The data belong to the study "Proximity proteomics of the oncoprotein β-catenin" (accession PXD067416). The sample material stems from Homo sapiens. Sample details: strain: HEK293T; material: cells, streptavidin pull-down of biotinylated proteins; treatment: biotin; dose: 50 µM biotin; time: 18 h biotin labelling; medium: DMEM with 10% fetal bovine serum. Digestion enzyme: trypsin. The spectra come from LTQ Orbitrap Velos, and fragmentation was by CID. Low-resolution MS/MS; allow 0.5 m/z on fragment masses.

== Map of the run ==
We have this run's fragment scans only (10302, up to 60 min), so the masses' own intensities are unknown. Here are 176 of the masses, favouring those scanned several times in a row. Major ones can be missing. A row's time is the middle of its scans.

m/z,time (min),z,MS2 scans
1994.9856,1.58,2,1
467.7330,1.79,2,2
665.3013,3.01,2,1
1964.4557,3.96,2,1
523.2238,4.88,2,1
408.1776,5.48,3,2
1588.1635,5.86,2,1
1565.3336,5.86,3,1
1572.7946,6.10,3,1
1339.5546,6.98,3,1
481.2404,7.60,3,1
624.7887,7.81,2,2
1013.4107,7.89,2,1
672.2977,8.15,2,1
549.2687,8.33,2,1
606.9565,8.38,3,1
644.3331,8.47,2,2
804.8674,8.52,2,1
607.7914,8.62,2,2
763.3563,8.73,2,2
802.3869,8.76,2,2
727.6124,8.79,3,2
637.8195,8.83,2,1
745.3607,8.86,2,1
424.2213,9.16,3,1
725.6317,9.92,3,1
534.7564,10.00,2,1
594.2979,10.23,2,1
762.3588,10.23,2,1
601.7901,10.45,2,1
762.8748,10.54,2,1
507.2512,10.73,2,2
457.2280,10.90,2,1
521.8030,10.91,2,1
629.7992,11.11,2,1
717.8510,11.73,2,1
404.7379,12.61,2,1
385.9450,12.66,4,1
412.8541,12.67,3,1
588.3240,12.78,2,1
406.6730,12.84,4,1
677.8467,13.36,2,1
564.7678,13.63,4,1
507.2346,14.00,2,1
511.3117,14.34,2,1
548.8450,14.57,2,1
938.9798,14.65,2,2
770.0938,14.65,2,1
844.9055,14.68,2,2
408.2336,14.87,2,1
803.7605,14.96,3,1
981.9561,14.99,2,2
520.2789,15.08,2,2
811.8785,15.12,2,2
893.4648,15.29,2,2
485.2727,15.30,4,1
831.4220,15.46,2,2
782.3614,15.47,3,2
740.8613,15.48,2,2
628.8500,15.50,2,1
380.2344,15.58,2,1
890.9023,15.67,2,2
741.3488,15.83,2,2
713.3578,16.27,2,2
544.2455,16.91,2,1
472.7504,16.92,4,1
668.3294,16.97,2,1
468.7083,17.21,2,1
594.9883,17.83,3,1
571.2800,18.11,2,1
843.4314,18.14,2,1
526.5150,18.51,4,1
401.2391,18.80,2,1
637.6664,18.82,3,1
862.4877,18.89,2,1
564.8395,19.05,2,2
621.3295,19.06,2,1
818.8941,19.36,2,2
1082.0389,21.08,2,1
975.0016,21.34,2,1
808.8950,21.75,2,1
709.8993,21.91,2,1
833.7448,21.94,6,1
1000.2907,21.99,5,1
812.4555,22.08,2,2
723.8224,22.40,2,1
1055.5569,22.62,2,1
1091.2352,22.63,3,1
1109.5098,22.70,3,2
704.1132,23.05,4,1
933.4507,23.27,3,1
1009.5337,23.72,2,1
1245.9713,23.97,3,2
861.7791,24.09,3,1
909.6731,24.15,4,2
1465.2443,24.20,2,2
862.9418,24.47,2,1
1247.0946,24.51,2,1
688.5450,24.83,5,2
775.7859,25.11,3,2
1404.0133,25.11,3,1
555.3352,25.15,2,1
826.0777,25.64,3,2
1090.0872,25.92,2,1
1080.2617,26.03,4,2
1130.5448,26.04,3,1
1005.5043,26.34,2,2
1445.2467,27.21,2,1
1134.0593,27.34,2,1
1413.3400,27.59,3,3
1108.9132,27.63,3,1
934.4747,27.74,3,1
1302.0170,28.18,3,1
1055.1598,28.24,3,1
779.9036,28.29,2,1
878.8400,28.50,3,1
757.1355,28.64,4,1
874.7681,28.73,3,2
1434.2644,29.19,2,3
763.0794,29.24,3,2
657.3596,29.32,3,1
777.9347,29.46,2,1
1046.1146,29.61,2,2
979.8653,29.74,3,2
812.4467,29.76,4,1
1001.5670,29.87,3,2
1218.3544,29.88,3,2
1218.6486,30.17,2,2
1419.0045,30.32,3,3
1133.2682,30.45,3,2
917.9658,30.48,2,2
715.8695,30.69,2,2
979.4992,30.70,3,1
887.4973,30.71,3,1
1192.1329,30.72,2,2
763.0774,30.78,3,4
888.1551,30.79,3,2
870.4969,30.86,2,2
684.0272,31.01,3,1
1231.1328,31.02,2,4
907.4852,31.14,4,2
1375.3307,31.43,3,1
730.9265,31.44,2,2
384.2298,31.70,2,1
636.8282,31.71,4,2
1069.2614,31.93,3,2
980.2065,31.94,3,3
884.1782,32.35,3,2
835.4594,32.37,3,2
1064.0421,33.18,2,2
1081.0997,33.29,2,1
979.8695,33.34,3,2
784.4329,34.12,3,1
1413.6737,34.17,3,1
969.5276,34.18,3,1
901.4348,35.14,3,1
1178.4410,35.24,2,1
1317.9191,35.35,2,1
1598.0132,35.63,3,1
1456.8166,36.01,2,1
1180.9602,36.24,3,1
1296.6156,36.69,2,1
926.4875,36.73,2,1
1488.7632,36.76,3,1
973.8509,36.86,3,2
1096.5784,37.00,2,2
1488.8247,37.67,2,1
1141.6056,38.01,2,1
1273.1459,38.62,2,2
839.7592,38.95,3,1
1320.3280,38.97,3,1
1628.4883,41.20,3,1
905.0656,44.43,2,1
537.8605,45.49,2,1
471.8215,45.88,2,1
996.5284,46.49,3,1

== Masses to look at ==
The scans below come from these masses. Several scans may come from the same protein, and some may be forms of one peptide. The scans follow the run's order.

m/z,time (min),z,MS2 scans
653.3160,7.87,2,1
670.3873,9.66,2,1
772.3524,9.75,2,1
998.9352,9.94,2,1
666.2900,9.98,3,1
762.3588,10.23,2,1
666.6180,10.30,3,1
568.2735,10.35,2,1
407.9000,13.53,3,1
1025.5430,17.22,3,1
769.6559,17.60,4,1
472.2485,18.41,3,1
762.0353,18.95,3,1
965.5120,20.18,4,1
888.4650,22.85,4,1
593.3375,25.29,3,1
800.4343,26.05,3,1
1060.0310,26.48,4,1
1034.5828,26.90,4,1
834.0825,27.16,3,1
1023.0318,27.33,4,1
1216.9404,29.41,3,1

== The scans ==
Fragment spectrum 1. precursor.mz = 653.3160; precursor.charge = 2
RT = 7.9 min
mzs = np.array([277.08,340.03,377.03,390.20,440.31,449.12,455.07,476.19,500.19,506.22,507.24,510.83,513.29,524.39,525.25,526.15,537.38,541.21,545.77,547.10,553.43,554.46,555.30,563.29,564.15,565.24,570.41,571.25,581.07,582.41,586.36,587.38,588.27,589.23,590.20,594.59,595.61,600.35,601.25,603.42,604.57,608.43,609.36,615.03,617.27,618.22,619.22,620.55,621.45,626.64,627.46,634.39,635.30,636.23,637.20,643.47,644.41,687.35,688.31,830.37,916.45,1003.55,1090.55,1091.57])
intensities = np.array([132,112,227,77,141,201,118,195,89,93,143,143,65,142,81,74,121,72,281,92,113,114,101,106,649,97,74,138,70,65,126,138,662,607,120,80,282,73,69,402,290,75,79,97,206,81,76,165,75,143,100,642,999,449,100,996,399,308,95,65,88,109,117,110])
First choice: SQSSTQPAEKDK
Match confidence: 85%
Explained peaks:
m/z 545.77: y10++
m/z 687.35: y6
m/z 688.31: y6 isotope
m/z 916.45: y8 or b9
m/z 1003.55: y9
m/z 1090.55: y10

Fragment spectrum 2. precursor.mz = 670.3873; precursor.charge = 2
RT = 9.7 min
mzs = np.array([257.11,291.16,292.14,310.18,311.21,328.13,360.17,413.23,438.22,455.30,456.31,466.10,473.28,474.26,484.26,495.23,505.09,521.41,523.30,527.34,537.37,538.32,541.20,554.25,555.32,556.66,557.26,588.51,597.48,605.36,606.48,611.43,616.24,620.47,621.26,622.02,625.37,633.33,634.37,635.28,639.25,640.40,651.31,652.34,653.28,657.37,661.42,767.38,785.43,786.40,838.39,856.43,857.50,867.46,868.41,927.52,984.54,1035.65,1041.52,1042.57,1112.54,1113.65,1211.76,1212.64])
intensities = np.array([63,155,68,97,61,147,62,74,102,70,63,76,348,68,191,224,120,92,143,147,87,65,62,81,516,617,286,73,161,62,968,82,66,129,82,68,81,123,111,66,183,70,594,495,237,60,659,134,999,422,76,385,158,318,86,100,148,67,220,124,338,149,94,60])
First choice: KVAGGAAPSKPASAK
Match confidence: 99%
Explained peaks:
m/z 328.13: a4
m/z 413.23: b5
m/z 466.10: b6-H2O
m/z 473.28: y5
m/z 474.26: y5 isotope
m/z 484.26: b6
m/z 521.41: y12++
m/z 527.34: a7
m/z 537.37: b7-H2O
m/z 555.32: b7
m/z 556.66: y13++
m/z 597.48: b14++ or y14-H2O++
m/z 606.48: y14++
m/z 661.42: precursor-H2O++
m/z 767.38: y8-H2O
m/z 785.43: y8
m/z 786.40: y8 isotope
m/z 838.39: y9-H2O
m/z 856.43: y9
m/z 857.50: y9 isotope
m/z 867.46: b10
m/z 868.41: b10 isotope
m/z 927.52: y10
m/z 984.54: y11
m/z 1035.65: b12
m/z 1041.52: y12
m/z 1042.57: y12 isotope
m/z 1112.54: y13
m/z 1113.65: y13 isotope
m/z 1211.76: y14
m/z 1212.64: y14 isotope

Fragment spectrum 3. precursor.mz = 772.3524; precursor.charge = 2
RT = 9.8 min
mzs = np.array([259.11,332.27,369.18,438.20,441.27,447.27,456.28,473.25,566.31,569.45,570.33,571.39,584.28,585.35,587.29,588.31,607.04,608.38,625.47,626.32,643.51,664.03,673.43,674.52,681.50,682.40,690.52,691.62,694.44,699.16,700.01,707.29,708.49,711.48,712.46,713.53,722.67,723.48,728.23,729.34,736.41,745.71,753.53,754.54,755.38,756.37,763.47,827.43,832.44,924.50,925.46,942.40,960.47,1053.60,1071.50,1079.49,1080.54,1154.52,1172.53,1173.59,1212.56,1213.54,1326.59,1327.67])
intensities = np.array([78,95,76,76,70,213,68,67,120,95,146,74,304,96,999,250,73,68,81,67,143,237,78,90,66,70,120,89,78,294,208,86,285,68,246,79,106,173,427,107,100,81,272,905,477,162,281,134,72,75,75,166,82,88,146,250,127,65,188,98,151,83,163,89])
First choice: SGNLTEDDKHN[Deamidated]NAK
Match confidence: 90%
Next best: SGNLTEDDKHNN[Deamidated]AK (10%)
Explained peaks (best match):
m/z 259.11: b3
m/z 332.27: y3
m/z 447.27: y4
m/z 456.28: b5-NH3
m/z 473.25: b5
m/z 566.31: y5-H2O
m/z 584.28: y5
m/z 643.51: y11++
m/z 664.03: b12++
m/z 694.44: y6-H2O
m/z 712.46: y6
m/z 713.53: y6 isotope
m/z 763.47: precursor-H2O++
m/z 827.43: y7
m/z 832.44: b8
m/z 924.50: y8-H2O
m/z 925.46: y8-NH3
m/z 942.40: y8 or b9-H2O
m/z 960.47: b9
m/z 1071.50: y9
m/z 1079.49: b10-H2O
m/z 1080.54: b10-H2O isotope
m/z 1154.52: y10-H2O
m/z 1172.53: y10
m/z 1173.59: y10 isotope
m/z 1212.56: b11
m/z 1213.54: b11 isotope
m/z 1326.59: b12
m/z 1327.67: b12 isotope

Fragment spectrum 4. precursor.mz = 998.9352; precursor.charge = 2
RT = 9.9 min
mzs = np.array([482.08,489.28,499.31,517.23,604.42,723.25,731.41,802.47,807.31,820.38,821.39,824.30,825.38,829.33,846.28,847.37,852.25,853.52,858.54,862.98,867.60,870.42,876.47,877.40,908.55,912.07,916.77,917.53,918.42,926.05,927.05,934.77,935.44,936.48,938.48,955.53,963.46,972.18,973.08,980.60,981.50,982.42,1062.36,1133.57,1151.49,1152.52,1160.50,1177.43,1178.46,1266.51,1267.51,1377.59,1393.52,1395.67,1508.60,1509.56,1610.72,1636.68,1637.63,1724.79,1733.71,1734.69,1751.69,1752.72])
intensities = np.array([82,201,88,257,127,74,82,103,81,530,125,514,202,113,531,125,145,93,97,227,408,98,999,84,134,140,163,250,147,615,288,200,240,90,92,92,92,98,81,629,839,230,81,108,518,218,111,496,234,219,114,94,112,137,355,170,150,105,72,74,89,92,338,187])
First choice: SGKNSQEDSEDSEDKDVK
Match confidence: 99%
Explained peaks:
m/z 489.28: y4
m/z 604.42: y5
m/z 731.41: b7
m/z 802.47: y7-H2O
m/z 820.38: y7
m/z 821.39: y7 isotope
m/z 829.33: b8-NH3
m/z 846.28: b8
m/z 847.37: b8 isotope
m/z 862.98: y15++
m/z 876.47: b16++
m/z 926.05: b17++
m/z 935.44: y8
m/z 936.48: y8 isotope
m/z 955.53: y17++
m/z 1062.36: b10
m/z 1151.49: y10
m/z 1152.52: y10 isotope
m/z 1160.50: b11-NH3
m/z 1177.43: b11
m/z 1178.46: b11 isotope
m/z 1266.51: y11
m/z 1267.51: y11 isotope
m/z 1377.59: y12-H2O
m/z 1393.52: b13
m/z 1395.67: y12
m/z 1508.60: b14
m/z 1509.56: b14 isotope
m/z 1610.72: y14
m/z 1636.68: b15
m/z 1637.63: b15 isotope
m/z 1724.79: y15
m/z 1733.71: b16-H2O
m/z 1734.69: b16-H2O isotope
m/z 1751.69: b16
m/z 1752.72: b16 isotope

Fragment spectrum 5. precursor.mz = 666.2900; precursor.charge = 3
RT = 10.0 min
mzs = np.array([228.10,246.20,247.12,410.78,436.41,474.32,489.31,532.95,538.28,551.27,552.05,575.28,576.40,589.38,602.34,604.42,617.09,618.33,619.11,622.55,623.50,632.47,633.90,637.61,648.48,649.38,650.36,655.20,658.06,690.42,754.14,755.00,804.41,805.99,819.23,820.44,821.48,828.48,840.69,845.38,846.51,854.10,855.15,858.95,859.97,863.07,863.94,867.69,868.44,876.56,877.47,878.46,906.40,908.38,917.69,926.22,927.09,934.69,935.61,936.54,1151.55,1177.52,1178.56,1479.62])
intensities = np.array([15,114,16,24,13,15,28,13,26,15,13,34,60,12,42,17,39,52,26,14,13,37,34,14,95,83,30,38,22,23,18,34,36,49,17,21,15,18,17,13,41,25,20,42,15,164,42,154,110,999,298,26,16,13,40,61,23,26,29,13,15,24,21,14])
Same neutral mass as scan 4, at another charge and at about the same time. Recurring here: scan 4's b11, b16++, b17++, y4, y7, y8, y10 and y15++.
First choice: SGKNSQEDSEDSEDKDVK
Match confidence: 99%
Explained peaks:
m/z 246.20: y2
m/z 410.78: y7++
m/z 489.31: y4
m/z 576.40: y10++
m/z 602.34: b6
m/z 633.90: y11++
m/z 755.00: b14++
m/z 805.99: y14++
m/z 820.44: y7
m/z 846.51: b8
m/z 863.07: y15++
m/z 867.69: b16-H2O++
m/z 876.56: b16++
m/z 926.22: b17++
m/z 935.61: y8
m/z 936.54: y8 isotope
m/z 1151.55: y10
m/z 1177.52: b11
m/z 1178.56: b11 isotope

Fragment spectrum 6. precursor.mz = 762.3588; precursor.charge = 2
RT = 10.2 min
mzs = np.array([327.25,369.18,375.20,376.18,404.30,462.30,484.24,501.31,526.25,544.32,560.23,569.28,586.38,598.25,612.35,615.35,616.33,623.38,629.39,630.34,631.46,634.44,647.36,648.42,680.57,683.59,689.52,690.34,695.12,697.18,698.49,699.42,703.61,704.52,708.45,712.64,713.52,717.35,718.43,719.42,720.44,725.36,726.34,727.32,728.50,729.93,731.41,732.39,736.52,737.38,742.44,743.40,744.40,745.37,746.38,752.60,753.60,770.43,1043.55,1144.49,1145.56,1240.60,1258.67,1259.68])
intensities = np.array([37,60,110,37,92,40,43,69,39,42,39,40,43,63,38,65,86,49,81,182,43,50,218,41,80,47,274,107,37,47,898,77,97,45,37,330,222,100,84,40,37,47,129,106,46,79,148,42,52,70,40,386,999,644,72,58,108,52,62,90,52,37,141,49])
First choice: KHNTGTDFSNSSTK
Match confidence: 99%
Explained peaks:
m/z 404.30: y4-H2O
m/z 623.38: y6
m/z 689.52: b13++ or y13-H2O++
m/z 698.49: y13++
m/z 726.34: a7
m/z 737.38: b7-NH3
m/z 753.60: precursor-H2O++
m/z 770.43: y7
m/z 1043.55: y10
m/z 1144.49: y11
m/z 1145.56: y11 isotope
m/z 1240.60: y12-H2O
m/z 1258.67: y12
m/z 1259.68: y12 isotope

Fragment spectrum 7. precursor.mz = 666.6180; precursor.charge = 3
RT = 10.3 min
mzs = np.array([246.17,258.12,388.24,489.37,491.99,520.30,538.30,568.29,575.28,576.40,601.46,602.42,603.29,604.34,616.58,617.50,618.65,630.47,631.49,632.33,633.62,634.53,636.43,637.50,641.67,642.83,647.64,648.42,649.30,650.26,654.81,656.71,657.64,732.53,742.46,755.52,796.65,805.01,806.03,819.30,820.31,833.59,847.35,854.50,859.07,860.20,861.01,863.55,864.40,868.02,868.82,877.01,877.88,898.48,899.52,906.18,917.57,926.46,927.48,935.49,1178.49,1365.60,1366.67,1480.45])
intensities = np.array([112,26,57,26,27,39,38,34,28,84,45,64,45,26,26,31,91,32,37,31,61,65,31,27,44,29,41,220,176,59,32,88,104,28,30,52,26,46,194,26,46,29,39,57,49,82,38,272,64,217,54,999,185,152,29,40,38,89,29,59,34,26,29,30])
Compared with scan 4, this peptide measures about 0.98 Da heavier. The peaks in common include that scan's b17++, y4, y7 and y8.
First choice: SGKN[Deamidated]SQEDSEDSEDKDVK
Match confidence: 95%
Explained peaks:
m/z 246.17: y2
m/z 388.24: b4
m/z 489.37: y4
m/z 576.40: y10++
m/z 732.53: b7
m/z 755.52: b14++
m/z 806.03: y14++
m/z 820.31: y7
m/z 847.35: b8
m/z 863.55: y15++
m/z 868.02: b16-H2O++
m/z 877.01: b16++
m/z 926.46: b17++
m/z 935.49: y8
m/z 1178.49: b11

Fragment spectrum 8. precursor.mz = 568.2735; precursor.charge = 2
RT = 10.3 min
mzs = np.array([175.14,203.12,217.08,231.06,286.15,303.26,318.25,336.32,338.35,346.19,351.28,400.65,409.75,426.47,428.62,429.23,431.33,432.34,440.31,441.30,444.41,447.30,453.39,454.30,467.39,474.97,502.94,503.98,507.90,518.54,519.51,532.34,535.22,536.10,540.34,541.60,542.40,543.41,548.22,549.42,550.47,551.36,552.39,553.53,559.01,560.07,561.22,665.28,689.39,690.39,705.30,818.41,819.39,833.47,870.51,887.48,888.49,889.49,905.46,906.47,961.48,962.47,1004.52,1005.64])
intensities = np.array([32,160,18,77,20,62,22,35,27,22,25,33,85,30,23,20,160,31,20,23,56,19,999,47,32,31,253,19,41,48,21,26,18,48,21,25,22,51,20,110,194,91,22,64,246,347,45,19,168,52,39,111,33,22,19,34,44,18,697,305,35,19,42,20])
First choice: MVSEEEKQR
Match confidence: 99%
Explained peaks:
m/z 175.14: y1
m/z 203.12: a2
m/z 231.06: b2
m/z 286.15: y2-NH3
m/z 303.26: y2
m/z 318.25: b3
m/z 409.75: y6++
m/z 429.23: b4-H2O
m/z 431.33: y3
m/z 432.34: y3 isotope
m/z 447.30: b4
m/z 453.39: y7++
m/z 502.94: y8++
m/z 543.41: y4-NH3
m/z 548.22: a5
m/z 559.01: precursor-H2O++
m/z 689.39: y5
m/z 690.39: y5 isotope
m/z 705.30: b6
m/z 818.41: y6
m/z 819.39: y6 isotope
m/z 833.47: b7
m/z 887.48: y7-H2O
m/z 888.49: y7-NH3
m/z 889.49: y7-NH3 isotope
m/z 905.46: y7
m/z 906.47: y7 isotope
m/z 961.48: b8
m/z 962.47: b8 isotope
m/z 1004.52: y8
m/z 1005.64: y8 isotope

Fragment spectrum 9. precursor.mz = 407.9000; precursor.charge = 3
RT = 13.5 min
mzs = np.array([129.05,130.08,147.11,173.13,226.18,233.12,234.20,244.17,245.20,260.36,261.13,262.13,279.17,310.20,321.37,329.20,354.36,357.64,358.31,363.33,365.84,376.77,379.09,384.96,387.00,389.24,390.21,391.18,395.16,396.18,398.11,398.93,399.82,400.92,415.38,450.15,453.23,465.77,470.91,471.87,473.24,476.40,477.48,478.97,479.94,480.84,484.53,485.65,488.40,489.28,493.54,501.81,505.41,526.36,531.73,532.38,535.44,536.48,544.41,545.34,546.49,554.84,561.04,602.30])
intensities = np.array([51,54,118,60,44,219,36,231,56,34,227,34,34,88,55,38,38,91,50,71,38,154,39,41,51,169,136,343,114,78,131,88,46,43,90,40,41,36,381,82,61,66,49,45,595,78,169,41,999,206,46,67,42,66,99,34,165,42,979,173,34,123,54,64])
First choice: LGTGTTAVFINK
Match confidence: 65%
Explained peaks:
m/z 147.11: y1
m/z 244.17: a3 or y2-NH3
m/z 261.13: y2
m/z 329.20: b4
m/z 554.84: y11++

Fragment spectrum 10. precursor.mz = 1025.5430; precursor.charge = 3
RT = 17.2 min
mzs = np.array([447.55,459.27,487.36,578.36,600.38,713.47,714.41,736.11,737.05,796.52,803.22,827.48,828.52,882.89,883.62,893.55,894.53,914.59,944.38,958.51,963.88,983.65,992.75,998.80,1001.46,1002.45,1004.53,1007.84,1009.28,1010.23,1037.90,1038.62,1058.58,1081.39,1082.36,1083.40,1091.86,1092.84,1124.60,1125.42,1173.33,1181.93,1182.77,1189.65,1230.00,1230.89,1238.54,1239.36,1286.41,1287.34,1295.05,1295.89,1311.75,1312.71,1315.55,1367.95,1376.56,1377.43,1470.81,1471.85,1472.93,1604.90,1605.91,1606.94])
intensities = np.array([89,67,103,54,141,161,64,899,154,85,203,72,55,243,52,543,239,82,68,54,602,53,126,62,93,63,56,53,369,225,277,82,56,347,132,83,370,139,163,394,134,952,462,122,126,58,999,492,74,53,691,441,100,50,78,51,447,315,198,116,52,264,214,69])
First choice: VSHYIINSSGPRPPVPPSPAQPPPGVSPSR
Match confidence: 99%
Explained peaks:
m/z 447.55: y9++
m/z 459.27: a4
m/z 487.36: b4
m/z 578.36: b11++
m/z 600.38: b5
m/z 713.47: b6
m/z 714.41: b6 isotope
m/z 736.11: y15++
m/z 796.52: y8
m/z 803.22: b15++
m/z 827.48: b7
m/z 882.89: y18++
m/z 893.55: y9
m/z 894.53: y9 isotope
m/z 914.59: b8
m/z 963.88: y28+++
m/z 1001.46: b9
m/z 1002.45: b9 isotope
m/z 1004.53: y10-NH3
m/z 1009.28: y20++
m/z 1037.90: y21++
m/z 1058.58: b10
m/z 1081.39: y22++
m/z 1091.86: b21++
m/z 1124.60: y23++
m/z 1181.93: y24++
m/z 1189.65: y12
m/z 1238.54: y25++
m/z 1295.05: y26++
m/z 1311.75: b12
m/z 1312.71: b12 isotope
m/z 1315.55: b26++
m/z 1376.56: y27++
m/z 1470.81: y15
m/z 1471.85: y15 isotope
m/z 1604.90: b15
m/z 1605.91: b15 isotope

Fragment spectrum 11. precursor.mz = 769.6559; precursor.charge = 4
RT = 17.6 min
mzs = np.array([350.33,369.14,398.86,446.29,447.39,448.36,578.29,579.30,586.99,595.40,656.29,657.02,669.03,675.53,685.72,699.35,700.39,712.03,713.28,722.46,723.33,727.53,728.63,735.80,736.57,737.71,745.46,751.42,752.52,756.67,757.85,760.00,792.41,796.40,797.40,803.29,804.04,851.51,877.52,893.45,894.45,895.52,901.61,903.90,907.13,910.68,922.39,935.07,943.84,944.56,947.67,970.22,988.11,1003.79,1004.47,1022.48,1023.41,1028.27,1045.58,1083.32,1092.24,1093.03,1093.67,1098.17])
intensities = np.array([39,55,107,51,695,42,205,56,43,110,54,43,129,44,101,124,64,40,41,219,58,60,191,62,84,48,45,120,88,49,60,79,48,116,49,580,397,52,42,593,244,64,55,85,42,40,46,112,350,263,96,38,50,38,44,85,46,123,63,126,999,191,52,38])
Compared with scan 10, the neutral mass is about 0.99 Da heavier. The peaks in common include that scan's b6, b11++, b15++, b21++, y8, y9, y9++ and y15++.
First choice: VSHYIINSSGPRPPVPPSPAQ[Deamidated]PPPGVSPSR
Match confidence: 50%
Next best: VSHYIIN[Deamidated]SSGPRPPVPPSPAQPPPGVSPSR (15%); VSHYIINSSGPR[Deamidated]PPVPPSPAQPPPGVSPSR (15%)
Explained peaks (best match):
m/z 398.86: y8++
m/z 446.29: y4
m/z 447.39: y9++
m/z 578.29: b11++
m/z 685.72: b20+++
m/z 699.35: y7
m/z 700.39: y7 isotope
m/z 713.28: b6
m/z 728.63: b21+++
m/z 736.57: y15++
m/z 796.40: y8
m/z 797.40: y8 isotope
m/z 803.29: b15++
m/z 851.51: b16++
m/z 893.45: y9
m/z 894.45: y9 isotope
m/z 943.84: b18++
m/z 1004.47: y10-H2O
m/z 1022.48: y10
m/z 1023.41: y10 isotope
m/z 1083.32: b21-H2O++
m/z 1092.24: b21++
m/z 1093.67: y11

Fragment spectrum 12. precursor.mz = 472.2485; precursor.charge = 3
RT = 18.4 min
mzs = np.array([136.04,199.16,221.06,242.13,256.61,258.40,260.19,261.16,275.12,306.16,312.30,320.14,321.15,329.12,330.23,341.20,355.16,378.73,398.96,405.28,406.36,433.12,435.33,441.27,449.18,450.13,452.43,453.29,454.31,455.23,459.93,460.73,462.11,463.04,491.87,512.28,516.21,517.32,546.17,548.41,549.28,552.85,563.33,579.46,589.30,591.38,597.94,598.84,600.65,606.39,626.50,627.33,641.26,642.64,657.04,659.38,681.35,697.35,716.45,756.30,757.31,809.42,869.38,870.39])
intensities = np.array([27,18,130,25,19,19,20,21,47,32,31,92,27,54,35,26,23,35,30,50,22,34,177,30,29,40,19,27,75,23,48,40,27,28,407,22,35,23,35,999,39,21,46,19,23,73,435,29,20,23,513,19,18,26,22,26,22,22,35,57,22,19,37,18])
First choice: YGVIILDEAHER
Match confidence: 99%
Explained peaks:
m/z 221.06: b2
m/z 320.14: b3
m/z 435.33: y7++
m/z 441.27: y3
m/z 491.87: y8++
m/z 512.28: y4
m/z 548.41: y9++
m/z 597.94: y10++
m/z 626.50: y11++
m/z 641.26: y5
m/z 659.38: b6
m/z 756.30: y6
m/z 757.31: y6 isotope
m/z 869.38: y7
m/z 870.39: y7 isotope

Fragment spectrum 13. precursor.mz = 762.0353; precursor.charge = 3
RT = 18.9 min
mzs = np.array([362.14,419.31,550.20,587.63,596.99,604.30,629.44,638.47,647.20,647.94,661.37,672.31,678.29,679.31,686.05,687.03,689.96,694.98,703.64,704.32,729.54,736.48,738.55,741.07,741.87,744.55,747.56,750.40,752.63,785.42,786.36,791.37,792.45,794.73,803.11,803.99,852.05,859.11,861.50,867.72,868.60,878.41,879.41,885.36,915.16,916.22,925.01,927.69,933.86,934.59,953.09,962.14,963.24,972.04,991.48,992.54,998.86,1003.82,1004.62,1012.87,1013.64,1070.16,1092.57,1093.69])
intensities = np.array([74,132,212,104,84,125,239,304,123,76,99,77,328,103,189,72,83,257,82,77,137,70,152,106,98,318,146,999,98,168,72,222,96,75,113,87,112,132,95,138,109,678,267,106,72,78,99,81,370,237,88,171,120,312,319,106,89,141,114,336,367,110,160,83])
First choice: MQTDKPFDQTTISLQMGTNK
Match confidence: 99%
Explained peaks:
m/z 362.14: y3
m/z 419.31: y4
m/z 550.20: y5
m/z 604.30: b5
m/z 638.47: b11-H2O++
m/z 647.20: b11++
m/z 661.37: y12++
m/z 678.29: y6
m/z 679.31: y6 isotope
m/z 694.98: b12-H2O++
m/z 704.32: b12++
m/z 747.56: b13++
m/z 791.37: y7
m/z 878.41: y8
m/z 879.41: y8 isotope
m/z 933.86: b16++
m/z 953.09: b17-H2O++
m/z 962.14: b17++
m/z 991.48: y9
m/z 992.54: y9 isotope
m/z 1012.87: y18++ or b18++
m/z 1092.57: y10
m/z 1093.69: y10 isotope

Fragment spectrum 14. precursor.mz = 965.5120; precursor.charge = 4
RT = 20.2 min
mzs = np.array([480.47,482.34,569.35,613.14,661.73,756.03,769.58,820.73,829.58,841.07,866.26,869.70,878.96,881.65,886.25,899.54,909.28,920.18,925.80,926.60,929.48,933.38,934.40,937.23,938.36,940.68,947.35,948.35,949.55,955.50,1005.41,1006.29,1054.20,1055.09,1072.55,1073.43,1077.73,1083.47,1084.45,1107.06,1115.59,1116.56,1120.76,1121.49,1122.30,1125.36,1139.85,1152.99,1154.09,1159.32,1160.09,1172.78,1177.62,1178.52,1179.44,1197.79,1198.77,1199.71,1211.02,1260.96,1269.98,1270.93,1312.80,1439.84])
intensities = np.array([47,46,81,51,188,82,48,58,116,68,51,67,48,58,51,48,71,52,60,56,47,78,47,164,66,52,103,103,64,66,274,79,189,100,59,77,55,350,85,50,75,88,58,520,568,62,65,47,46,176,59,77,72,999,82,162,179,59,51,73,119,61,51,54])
First choice: GGNVGINSFGFGGSNVHIILRPNTQPPPAPAPHATLPR at M+1
Match confidence: 45%
Next best: GGN[Deamidated]VGINSFGFGGSNVHIILRPNTQPPPAPAPHATLPR (20%); GGNVGIN[Deamidated]SFGFGGSNVHIILRPNTQPPPAPAPHATLPR (10%); GGNVGINSFGFGGSN[Deamidated]VHIILRPNTQPPPAPAPHATLPR (10%)
Explained peaks (best match):
m/z 661.73: y13++
m/z 937.23: y27+++
m/z 1054.20: y30+++
m/z 1072.55: y20++
m/z 1197.79: y22++

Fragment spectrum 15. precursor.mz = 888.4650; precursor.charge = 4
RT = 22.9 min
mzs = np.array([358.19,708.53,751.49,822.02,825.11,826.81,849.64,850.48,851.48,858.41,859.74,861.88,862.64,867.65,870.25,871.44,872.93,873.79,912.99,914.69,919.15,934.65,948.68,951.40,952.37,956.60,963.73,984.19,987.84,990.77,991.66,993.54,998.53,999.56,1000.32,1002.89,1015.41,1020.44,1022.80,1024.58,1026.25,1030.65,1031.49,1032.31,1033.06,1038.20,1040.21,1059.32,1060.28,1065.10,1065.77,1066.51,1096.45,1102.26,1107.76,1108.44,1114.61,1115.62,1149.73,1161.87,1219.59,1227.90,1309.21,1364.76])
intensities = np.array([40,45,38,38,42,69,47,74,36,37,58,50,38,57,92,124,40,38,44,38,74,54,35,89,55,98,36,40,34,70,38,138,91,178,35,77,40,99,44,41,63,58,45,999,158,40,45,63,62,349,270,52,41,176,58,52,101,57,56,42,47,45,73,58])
First choice: DNQVVQLHPSTVLDHKPEWVLYNEFVLTTK at M+1
Match confidence: 60%
Next best: DNQVVQLHPSTVLDHKPEWVLYN[Deamidated]EFVLTTK (20%)
Explained peaks (best match):
m/z 358.19: b3
m/z 708.53: y6
m/z 870.25: y14++
m/z 951.40: y8
m/z 952.37: y8 isotope
m/z 956.60: y24+++
m/z 1032.31: y26+++
m/z 1065.10: y27+++
m/z 1114.61: y9
m/z 1115.62: y9 isotope
m/z 1219.59: b11

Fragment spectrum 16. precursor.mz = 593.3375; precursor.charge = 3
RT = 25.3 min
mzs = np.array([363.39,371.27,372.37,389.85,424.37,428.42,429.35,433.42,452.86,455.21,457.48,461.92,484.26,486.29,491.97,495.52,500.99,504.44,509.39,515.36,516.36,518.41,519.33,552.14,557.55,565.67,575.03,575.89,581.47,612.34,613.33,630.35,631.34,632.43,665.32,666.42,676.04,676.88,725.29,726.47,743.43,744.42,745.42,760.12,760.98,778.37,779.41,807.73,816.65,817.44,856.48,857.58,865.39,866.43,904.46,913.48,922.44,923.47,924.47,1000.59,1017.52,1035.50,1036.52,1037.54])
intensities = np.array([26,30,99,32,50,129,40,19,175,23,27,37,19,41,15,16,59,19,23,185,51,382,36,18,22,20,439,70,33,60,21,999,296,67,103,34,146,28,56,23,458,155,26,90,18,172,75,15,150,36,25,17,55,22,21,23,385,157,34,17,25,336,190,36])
First choice: LPEDPLLSGLLDSPALK
Match confidence: 99%
Explained peaks:
m/z 372.37: y7++
m/z 428.42: y4
m/z 429.35: y4 isotope
m/z 452.86: b9-H2O++
m/z 455.21: b4
m/z 457.48: y9++
m/z 515.36: y5
m/z 516.36: y5 isotope
m/z 518.41: b10++
m/z 557.55: y11++
m/z 575.03: b11++
m/z 612.34: y6-H2O
m/z 630.35: y6
m/z 631.34: y6 isotope
m/z 665.32: b6
m/z 666.42: b6 isotope
m/z 676.04: b13++
m/z 743.43: y7
m/z 744.42: y7 isotope
m/z 760.12: b15++
m/z 778.37: b7
m/z 779.41: b7 isotope
m/z 816.65: b16++
m/z 856.48: y8
m/z 857.58: y8 isotope
m/z 865.39: b8
m/z 866.43: b8 isotope
m/z 904.46: b9-H2O
m/z 913.48: y9
m/z 922.44: b9
m/z 923.47: b9 isotope
m/z 1000.59: y10
m/z 1017.52: b10-H2O
m/z 1035.50: b10
m/z 1036.52: b10 isotope

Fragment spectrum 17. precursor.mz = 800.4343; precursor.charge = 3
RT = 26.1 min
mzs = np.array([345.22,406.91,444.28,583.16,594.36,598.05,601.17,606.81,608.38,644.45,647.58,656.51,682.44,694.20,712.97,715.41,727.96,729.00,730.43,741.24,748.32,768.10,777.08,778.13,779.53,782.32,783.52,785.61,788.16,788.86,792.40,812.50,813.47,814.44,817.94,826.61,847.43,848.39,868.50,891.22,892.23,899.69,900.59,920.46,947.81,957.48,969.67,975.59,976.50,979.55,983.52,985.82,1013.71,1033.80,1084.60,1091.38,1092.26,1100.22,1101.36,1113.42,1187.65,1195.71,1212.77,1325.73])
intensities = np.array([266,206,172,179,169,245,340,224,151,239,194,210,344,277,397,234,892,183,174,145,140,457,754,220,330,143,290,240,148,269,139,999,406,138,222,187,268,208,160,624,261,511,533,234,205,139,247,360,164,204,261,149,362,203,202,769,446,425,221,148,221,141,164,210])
First choice: SIDN[Deamidated]GIFVQLVQANSPASLVGLR
Match confidence: 98%
Explained peaks:
m/z 345.22: y3
m/z 406.91: y8++
m/z 444.28: y4
m/z 594.36: b11++
m/z 601.17: b6
m/z 606.81: y12++
m/z 644.45: y6
m/z 656.51: y13++
m/z 694.20: b13++
m/z 712.97: y14++
m/z 715.41: y7
m/z 730.43: b7-H2O
m/z 748.32: b7
m/z 777.08: y15++
m/z 785.61: b15-H2O++
m/z 812.50: y8
m/z 813.47: y8 isotope
m/z 826.61: y16++
m/z 847.43: b8
m/z 899.69: y9
m/z 957.48: b9-H2O
m/z 969.67: b19-H2O++
m/z 975.59: b9
m/z 976.50: b9 isotope
m/z 1013.71: y10
m/z 1084.60: y11
m/z 1100.22: y21++
m/z 1113.42: b22++
m/z 1187.65: b11
m/z 1212.77: y12

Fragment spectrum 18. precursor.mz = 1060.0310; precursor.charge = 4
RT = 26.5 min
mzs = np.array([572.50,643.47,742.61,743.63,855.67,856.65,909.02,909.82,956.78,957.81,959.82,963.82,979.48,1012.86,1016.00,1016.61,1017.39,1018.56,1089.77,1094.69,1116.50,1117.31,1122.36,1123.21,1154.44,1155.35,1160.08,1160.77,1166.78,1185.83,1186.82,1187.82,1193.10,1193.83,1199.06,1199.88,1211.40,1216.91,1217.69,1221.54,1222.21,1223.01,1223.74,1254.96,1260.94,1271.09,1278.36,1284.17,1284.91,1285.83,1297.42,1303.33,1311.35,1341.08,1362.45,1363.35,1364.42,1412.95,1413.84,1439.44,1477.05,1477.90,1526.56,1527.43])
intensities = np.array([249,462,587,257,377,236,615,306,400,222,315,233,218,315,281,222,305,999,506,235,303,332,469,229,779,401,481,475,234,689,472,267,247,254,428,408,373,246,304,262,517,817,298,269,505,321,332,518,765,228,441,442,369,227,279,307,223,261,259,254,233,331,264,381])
First choice: AIQAYGM[Oxidation]KPHDIFEANDLFEN[Deamidated]GNMTQVQTTLVALAGLAK
Match confidence: 30%
Next best: AIQAYGM[Oxidation]KPHDIFEAN[Deamidated]DLFENGNMTQVQTTLVALAGLAK (25%); AIQ[Deamidated]AYGM[Oxidation]KPHDIFEANDLFENGNMTQVQTTLVALAGLAK (10%); AIQAYGM[Oxidation]KPHDIFEANDLFENGN[Deamidated]MTQVQTTLVALAGLAK (10%)
Explained peaks (best match):
m/z 572.50: y6
m/z 643.47: y7
m/z 742.61: y8
m/z 743.63: y8 isotope
m/z 855.67: y9
m/z 856.65: y9 isotope
m/z 956.78: y10
m/z 957.81: y10 isotope
m/z 959.82: b17++
m/z 1016.00: b18++
m/z 1018.56: b27+++
m/z 1089.77: b19++
m/z 1094.69: b29+++
m/z 1154.44: b20++
m/z 1160.77: y22++
m/z 1185.83: y12
m/z 1186.82: y12 isotope
m/z 1223.01: b33+++
m/z 1284.91: y13
m/z 1285.83: y13 isotope
m/z 1297.42: b23++
m/z 1341.08: b37+++
m/z 1412.95: y14
m/z 1413.84: y14 isotope

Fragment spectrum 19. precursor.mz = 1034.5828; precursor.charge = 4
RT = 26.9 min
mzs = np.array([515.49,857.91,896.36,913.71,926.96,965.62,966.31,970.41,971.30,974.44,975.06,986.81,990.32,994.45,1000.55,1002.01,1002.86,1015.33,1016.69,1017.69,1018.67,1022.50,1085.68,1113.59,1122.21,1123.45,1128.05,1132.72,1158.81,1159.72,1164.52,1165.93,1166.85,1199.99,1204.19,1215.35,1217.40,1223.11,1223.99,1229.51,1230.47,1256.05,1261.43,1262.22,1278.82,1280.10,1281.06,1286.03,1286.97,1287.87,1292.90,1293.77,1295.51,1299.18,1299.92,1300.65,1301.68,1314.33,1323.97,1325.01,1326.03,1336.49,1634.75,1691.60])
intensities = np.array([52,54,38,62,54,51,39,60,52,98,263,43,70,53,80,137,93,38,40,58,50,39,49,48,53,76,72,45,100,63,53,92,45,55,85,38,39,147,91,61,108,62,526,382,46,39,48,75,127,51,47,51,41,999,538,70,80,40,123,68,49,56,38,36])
First choice: LQLNGNLQLELAQVLAQERPKLPEDPLLSGLLDSPALK at M+1
Match confidence: 60%
Next best: LQLN[Deamidated]GNLQLELAQVLAQERPKLPEDPLLSGLLDSPALK (15%); LQLNGNLQLELAQ[Deamidated]VLAQERPKLPEDPLLSGLLDSPALK (5%)
Explained peaks (best match):
m/z 515.49: y5
m/z 913.71: y9
m/z 994.45: b9
m/z 1000.55: y10
m/z 1002.01: y19++
m/z 1113.59: y11
m/z 1123.45: b10
m/z 1165.93: y32+++
m/z 1223.11: y34+++
m/z 1230.47: b34-H2O+++
m/z 1300.65: y24++
m/z 1323.97: y13
m/z 1325.01: y13 isotope
m/z 1691.60: y31++

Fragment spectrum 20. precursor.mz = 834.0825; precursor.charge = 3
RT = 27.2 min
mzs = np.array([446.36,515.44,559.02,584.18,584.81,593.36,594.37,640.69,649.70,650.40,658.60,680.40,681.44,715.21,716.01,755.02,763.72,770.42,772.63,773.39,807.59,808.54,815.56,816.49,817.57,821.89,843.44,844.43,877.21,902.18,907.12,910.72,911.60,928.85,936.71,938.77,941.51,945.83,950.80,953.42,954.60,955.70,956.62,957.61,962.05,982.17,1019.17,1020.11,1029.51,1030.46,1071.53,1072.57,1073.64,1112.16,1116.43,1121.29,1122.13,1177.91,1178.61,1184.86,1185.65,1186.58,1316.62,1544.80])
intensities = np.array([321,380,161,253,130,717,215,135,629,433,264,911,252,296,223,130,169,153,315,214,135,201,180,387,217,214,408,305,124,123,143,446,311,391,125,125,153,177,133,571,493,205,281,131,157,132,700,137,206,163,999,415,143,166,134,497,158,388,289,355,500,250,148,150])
First choice: ATGATQQDANASSLLDIYSFWLK
Match confidence: 99%
Explained peaks:
m/z 446.36: y3
m/z 515.44: b11++
m/z 559.02: b12++
m/z 593.36: y4
m/z 594.37: y4 isotope
m/z 680.40: y5
m/z 681.44: y5 isotope
m/z 843.44: y6
m/z 902.18: b18-H2O++
m/z 941.51: b10-NH3
m/z 956.62: y7
m/z 957.61: y7 isotope
m/z 1019.17: b20-H2O++
m/z 1029.51: b11
m/z 1030.46: b11 isotope
m/z 1071.53: y8
m/z 1072.57: y8 isotope
m/z 1112.16: b21-H2O++
m/z 1116.43: b12
m/z 1121.29: b21++
m/z 1177.91: b22++
m/z 1184.86: y9
m/z 1316.62: b14
m/z 1544.80: b16

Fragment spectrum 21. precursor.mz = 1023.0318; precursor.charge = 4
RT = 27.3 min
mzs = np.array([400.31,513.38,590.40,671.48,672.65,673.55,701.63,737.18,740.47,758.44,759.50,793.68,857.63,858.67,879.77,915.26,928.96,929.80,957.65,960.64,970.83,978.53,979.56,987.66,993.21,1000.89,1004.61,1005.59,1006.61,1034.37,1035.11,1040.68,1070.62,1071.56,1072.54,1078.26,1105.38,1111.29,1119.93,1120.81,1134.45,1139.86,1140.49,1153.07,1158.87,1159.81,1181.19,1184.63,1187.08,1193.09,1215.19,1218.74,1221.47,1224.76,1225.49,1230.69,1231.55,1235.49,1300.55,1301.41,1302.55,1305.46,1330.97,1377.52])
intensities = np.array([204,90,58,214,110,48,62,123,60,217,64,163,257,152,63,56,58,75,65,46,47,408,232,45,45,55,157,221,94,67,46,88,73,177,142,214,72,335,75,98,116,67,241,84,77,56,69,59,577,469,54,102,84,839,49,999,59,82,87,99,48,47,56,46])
First choice: RHEGLPGLAVQWGAIGDVGILVETMSTN[Deamidated]DTIVSGTLPQR
Match confidence: 65%
Next best: RHEGLPGLAVQWGAIGDVGILVETMSTNDTIVSGTLPQR at M+1 (15%)
Explained peaks (best match):
m/z 400.31: y3
m/z 513.38: y4
m/z 671.48: y6
m/z 672.65: y6 isotope
m/z 701.63: b13++
m/z 737.18: b14++
m/z 740.47: y7-H2O
m/z 758.44: y7
m/z 759.50: y7 isotope
m/z 793.68: b15++
m/z 857.63: y8
m/z 858.67: y8 isotope
m/z 879.77: b17++
m/z 957.65: b19++
m/z 970.83: y9
m/z 1040.68: b30+++
m/z 1070.62: b21++
m/z 1071.56: y10
m/z 1072.54: y10 isotope
m/z 1111.29: b22-H2O++ or b32+++
m/z 1158.87: b11
m/z 1159.81: b11 isotope
m/z 1184.63: b23++
m/z 1187.08: y11 or b35-H2O+++
m/z 1193.09: b35+++
m/z 1215.19: y23-H2O++
m/z 1230.69: b36+++
m/z 1235.49: b24++

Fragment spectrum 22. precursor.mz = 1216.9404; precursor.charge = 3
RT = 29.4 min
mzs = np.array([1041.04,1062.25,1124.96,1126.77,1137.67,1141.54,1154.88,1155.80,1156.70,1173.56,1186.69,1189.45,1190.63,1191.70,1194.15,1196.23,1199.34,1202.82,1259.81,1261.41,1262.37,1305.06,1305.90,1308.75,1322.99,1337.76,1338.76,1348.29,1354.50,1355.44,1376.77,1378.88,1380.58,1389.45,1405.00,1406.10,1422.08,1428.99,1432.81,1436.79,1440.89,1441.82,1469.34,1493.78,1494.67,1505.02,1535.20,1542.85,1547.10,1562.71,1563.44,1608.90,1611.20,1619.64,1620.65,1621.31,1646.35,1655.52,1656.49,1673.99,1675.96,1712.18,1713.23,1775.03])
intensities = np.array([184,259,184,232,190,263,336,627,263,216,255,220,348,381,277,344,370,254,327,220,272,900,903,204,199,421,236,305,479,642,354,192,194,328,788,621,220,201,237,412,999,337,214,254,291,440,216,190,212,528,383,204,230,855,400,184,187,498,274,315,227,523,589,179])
First choice: ILNANDEATVSVLGELAAEMNGVFDTTFQSHLNK
Match confidence: 90%
Explained peaks:
m/z 1062.25: y19++
m/z 1126.77: y20++
m/z 1173.56: y10-NH3 or y33-H2O+++
m/z 1190.63: y10
m/z 1261.41: y23++
m/z 1305.06: y24++
m/z 1337.76: y11
m/z 1338.76: y11 isotope
m/z 1354.50: y25++
m/z 1405.00: y26++
m/z 1436.79: y12
m/z 1493.78: y13
m/z 1494.67: y13 isotope
m/z 1505.02: y28++
m/z 1562.71: y29++
m/z 1619.64: y30++
m/z 1712.18: y32++

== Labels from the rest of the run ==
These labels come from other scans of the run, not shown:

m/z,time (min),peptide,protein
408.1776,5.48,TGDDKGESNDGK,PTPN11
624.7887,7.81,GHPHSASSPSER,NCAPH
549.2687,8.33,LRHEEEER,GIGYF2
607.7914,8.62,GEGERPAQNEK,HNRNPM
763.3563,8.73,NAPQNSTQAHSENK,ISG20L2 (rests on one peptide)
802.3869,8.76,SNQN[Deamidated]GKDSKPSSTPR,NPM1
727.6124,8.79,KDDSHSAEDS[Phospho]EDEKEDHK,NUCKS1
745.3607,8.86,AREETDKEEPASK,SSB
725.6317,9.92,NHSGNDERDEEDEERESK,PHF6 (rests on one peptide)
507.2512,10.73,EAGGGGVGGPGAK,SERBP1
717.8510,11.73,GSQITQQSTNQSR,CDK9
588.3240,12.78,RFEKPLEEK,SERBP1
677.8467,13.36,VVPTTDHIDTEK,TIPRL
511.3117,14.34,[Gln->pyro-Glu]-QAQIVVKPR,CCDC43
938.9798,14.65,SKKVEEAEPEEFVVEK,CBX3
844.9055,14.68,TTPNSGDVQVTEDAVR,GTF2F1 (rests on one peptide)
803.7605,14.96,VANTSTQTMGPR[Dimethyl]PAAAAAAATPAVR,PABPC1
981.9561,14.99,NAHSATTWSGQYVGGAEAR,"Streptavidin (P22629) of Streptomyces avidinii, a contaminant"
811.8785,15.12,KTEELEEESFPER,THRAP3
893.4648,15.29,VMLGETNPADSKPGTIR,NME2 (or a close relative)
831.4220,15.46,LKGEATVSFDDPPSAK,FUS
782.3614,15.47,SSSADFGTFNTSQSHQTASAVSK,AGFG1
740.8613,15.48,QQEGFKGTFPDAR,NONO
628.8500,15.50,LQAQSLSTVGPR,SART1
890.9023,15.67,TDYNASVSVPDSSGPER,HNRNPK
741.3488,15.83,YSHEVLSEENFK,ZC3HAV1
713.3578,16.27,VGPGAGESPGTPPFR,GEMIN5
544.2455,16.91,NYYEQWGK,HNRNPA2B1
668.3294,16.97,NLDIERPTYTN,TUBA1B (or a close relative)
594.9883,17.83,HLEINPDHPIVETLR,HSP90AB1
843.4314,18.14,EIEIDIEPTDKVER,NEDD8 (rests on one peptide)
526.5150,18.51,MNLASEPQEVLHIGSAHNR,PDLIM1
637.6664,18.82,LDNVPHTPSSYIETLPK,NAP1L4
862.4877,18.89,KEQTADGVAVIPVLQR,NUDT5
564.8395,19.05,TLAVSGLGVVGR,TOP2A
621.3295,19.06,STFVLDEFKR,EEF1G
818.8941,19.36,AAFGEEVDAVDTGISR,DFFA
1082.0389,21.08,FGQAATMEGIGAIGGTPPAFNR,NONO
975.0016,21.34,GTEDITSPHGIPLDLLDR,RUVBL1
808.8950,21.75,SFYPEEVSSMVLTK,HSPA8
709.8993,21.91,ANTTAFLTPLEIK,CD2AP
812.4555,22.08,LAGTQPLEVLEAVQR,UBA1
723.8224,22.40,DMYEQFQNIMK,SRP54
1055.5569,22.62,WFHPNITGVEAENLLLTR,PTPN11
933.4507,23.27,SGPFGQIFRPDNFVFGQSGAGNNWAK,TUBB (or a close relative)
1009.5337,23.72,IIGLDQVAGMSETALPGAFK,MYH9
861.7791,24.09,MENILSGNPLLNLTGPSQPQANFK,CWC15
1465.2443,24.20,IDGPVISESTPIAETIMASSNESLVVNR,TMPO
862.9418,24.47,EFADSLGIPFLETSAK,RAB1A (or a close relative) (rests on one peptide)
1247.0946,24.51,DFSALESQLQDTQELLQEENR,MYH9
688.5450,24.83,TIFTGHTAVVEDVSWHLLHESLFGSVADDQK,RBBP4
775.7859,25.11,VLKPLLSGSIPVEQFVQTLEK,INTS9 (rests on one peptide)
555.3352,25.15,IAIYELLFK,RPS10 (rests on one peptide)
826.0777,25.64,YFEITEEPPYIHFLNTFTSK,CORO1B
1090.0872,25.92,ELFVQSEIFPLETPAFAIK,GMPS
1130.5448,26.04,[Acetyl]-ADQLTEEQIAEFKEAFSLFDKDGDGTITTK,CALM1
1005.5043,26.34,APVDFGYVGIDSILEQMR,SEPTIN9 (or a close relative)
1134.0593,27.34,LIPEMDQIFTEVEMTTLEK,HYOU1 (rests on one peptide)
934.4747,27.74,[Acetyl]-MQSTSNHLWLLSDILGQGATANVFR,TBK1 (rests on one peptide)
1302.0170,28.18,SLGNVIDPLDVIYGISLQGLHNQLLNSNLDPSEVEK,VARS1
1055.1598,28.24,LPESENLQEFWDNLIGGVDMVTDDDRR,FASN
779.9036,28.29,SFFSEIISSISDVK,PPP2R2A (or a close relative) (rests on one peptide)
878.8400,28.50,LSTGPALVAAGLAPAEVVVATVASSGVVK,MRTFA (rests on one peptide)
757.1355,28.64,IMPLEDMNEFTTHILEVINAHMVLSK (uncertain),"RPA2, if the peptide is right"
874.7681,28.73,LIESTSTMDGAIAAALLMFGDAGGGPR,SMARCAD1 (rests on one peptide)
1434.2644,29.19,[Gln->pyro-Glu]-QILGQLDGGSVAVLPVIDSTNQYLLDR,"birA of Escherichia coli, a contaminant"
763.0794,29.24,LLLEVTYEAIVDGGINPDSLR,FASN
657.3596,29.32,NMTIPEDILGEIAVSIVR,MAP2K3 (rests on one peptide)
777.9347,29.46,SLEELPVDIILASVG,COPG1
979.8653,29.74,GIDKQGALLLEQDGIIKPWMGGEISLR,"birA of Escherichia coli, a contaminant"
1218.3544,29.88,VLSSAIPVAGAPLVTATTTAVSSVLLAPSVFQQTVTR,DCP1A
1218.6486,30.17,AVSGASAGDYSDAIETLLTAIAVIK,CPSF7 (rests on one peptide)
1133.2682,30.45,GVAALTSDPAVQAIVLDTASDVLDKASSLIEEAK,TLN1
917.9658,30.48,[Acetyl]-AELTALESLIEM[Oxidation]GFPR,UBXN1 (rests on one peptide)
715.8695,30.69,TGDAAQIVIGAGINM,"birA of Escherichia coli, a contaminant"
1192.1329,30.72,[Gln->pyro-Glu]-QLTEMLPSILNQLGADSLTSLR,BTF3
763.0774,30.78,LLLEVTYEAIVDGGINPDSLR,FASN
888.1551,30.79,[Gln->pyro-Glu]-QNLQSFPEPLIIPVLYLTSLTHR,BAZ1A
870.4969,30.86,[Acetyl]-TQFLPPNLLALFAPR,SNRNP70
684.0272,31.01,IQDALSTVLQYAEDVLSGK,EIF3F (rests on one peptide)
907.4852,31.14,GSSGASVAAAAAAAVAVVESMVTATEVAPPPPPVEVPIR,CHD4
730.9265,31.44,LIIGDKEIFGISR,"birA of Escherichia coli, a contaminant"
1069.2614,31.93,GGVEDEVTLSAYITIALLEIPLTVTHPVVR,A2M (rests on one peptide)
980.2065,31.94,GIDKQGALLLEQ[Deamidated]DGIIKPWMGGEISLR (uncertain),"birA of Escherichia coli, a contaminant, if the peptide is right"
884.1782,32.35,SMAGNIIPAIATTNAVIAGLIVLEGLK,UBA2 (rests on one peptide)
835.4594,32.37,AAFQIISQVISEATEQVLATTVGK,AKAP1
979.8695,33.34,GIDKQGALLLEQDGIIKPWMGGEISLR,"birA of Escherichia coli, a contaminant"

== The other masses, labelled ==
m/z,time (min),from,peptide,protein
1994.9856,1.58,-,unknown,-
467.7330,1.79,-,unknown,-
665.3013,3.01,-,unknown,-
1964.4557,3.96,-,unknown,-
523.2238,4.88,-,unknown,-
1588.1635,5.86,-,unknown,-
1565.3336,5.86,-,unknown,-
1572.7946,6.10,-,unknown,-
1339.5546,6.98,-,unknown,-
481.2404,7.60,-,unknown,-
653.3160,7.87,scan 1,SQSSTQPAEKDK,PPP1R10
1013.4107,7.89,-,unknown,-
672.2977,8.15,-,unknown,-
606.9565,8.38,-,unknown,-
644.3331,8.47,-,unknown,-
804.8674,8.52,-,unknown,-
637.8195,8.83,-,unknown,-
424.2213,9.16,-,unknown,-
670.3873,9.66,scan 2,KVAGGAAPSKPASAK,NOLC1
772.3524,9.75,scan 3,SGNLTEDDKHN[Deamidated]NAK (site uncertain),PLS3
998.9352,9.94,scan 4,SGKNSQEDSEDSEDKDVK,NUCKS1
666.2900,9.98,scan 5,SGKNSQEDSEDSEDKDVK,NUCKS1
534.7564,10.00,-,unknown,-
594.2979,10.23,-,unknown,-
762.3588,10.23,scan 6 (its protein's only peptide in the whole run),KHNTGTDFSNSSTK,VCPIP1 (rests on one peptide)
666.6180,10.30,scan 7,SGKN[Deamidated]SQEDSEDSEDKDVK,NUCKS1
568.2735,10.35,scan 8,MVSEEEKQR,CCDC43
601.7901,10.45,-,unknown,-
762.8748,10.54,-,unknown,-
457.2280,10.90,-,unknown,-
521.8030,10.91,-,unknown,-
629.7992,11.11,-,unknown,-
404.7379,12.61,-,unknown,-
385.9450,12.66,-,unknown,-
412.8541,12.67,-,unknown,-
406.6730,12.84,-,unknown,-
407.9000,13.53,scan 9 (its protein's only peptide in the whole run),LGTGTTAVFINK (uncertain),"ASH1L, if the peptide is right (rests on one peptide)"
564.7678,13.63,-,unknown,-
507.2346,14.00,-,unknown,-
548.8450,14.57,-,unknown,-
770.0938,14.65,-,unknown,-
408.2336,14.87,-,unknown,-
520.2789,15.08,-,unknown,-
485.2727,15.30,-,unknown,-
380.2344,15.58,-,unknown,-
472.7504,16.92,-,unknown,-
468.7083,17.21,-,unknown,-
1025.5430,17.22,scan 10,VSHYIINSSGPRPPVPPSPAQPPPGVSPSR,CRK
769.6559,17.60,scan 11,VSHYIINSSGPRPPVPPSPAQ[Deamidated]PPPGVSPSR (uncertain),"CRK, if the peptide is right"
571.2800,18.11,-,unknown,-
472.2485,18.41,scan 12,YGVIILDEAHER,DHX15
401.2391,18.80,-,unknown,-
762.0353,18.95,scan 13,MQTDKPFDQTTISLQMGTNK,CNN3
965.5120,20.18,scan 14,GGNVGINSFGFGGSNVHIILRPNTQPPPAPAPHATLPR at M+1 (modification uncertain),FASN
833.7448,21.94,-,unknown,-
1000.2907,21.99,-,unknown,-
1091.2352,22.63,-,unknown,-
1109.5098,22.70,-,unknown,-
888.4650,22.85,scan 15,DNQVVQLHPSTVLDHKPEWVLYNEFVLTTK at M+1 (uncertain),"DHX15, if the peptide is right"
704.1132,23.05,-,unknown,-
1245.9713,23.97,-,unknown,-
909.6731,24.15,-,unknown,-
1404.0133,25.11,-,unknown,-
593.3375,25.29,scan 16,LPEDPLLSGLLDSPALK,FASN
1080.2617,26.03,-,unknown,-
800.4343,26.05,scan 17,SIDN[Deamidated]GIFVQLVQANSPASLVGLR,SDCBP
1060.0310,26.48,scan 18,AIQAYGM[Oxidation]KPHDIFEANDLFEN[Deamidated]GNMTQVQTTLVALAGLAK (only a guess),"CNN3, if the peptide is right"
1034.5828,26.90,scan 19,LQLNGNLQLELAQVLAQERPKLPEDPLLSGLLDSPALK at M+1 (uncertain),"FASN, if the peptide is right"
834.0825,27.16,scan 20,ATGATQQDANASSLLDIYSFWLK,NOLC1
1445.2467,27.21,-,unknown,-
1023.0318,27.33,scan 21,RHEGLPGLAVQWGAIGDVGILVETMSTN[Deamidated]DTIVSGTLPQR (uncertain),"FASN, if the peptide is right"
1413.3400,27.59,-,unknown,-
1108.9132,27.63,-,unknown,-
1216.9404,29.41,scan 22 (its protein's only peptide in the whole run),ILNANDEATVSVLGELAAEMNGVFDTTFQSHLNK,BUB1B (rests on one peptide)
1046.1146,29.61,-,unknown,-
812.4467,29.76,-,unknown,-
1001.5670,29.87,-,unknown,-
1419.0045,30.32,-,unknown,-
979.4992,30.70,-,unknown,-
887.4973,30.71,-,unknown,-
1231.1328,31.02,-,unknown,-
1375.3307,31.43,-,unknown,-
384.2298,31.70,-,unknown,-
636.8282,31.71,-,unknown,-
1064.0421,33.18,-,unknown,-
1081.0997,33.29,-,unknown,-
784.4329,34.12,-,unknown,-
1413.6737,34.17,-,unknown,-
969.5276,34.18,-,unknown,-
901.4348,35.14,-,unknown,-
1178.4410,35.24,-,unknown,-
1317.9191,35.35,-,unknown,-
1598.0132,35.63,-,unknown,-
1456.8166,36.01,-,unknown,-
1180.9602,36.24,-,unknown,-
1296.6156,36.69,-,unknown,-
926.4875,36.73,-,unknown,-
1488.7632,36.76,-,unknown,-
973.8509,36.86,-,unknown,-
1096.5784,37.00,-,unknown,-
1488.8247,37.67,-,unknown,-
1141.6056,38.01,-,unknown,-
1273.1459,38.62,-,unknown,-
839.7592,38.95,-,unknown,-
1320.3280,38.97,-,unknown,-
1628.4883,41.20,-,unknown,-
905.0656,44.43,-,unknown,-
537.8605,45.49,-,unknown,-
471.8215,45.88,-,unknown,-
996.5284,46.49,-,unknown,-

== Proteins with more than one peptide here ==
- Scans 2 and 20: 2 peptides of Nucleolar and coiled-body phosphoprotein 1 (NOLC1, Q14978). These scans cover residues 37-59 and 496-510 of its 699 residues.
- Scans 14 and 16: 2 peptides of Fatty acid synthase (FASN, P49327). These scans cover residues 385-422 and 1209-1225 of its 2511 residues. Scans 19 and 21 may belong here too.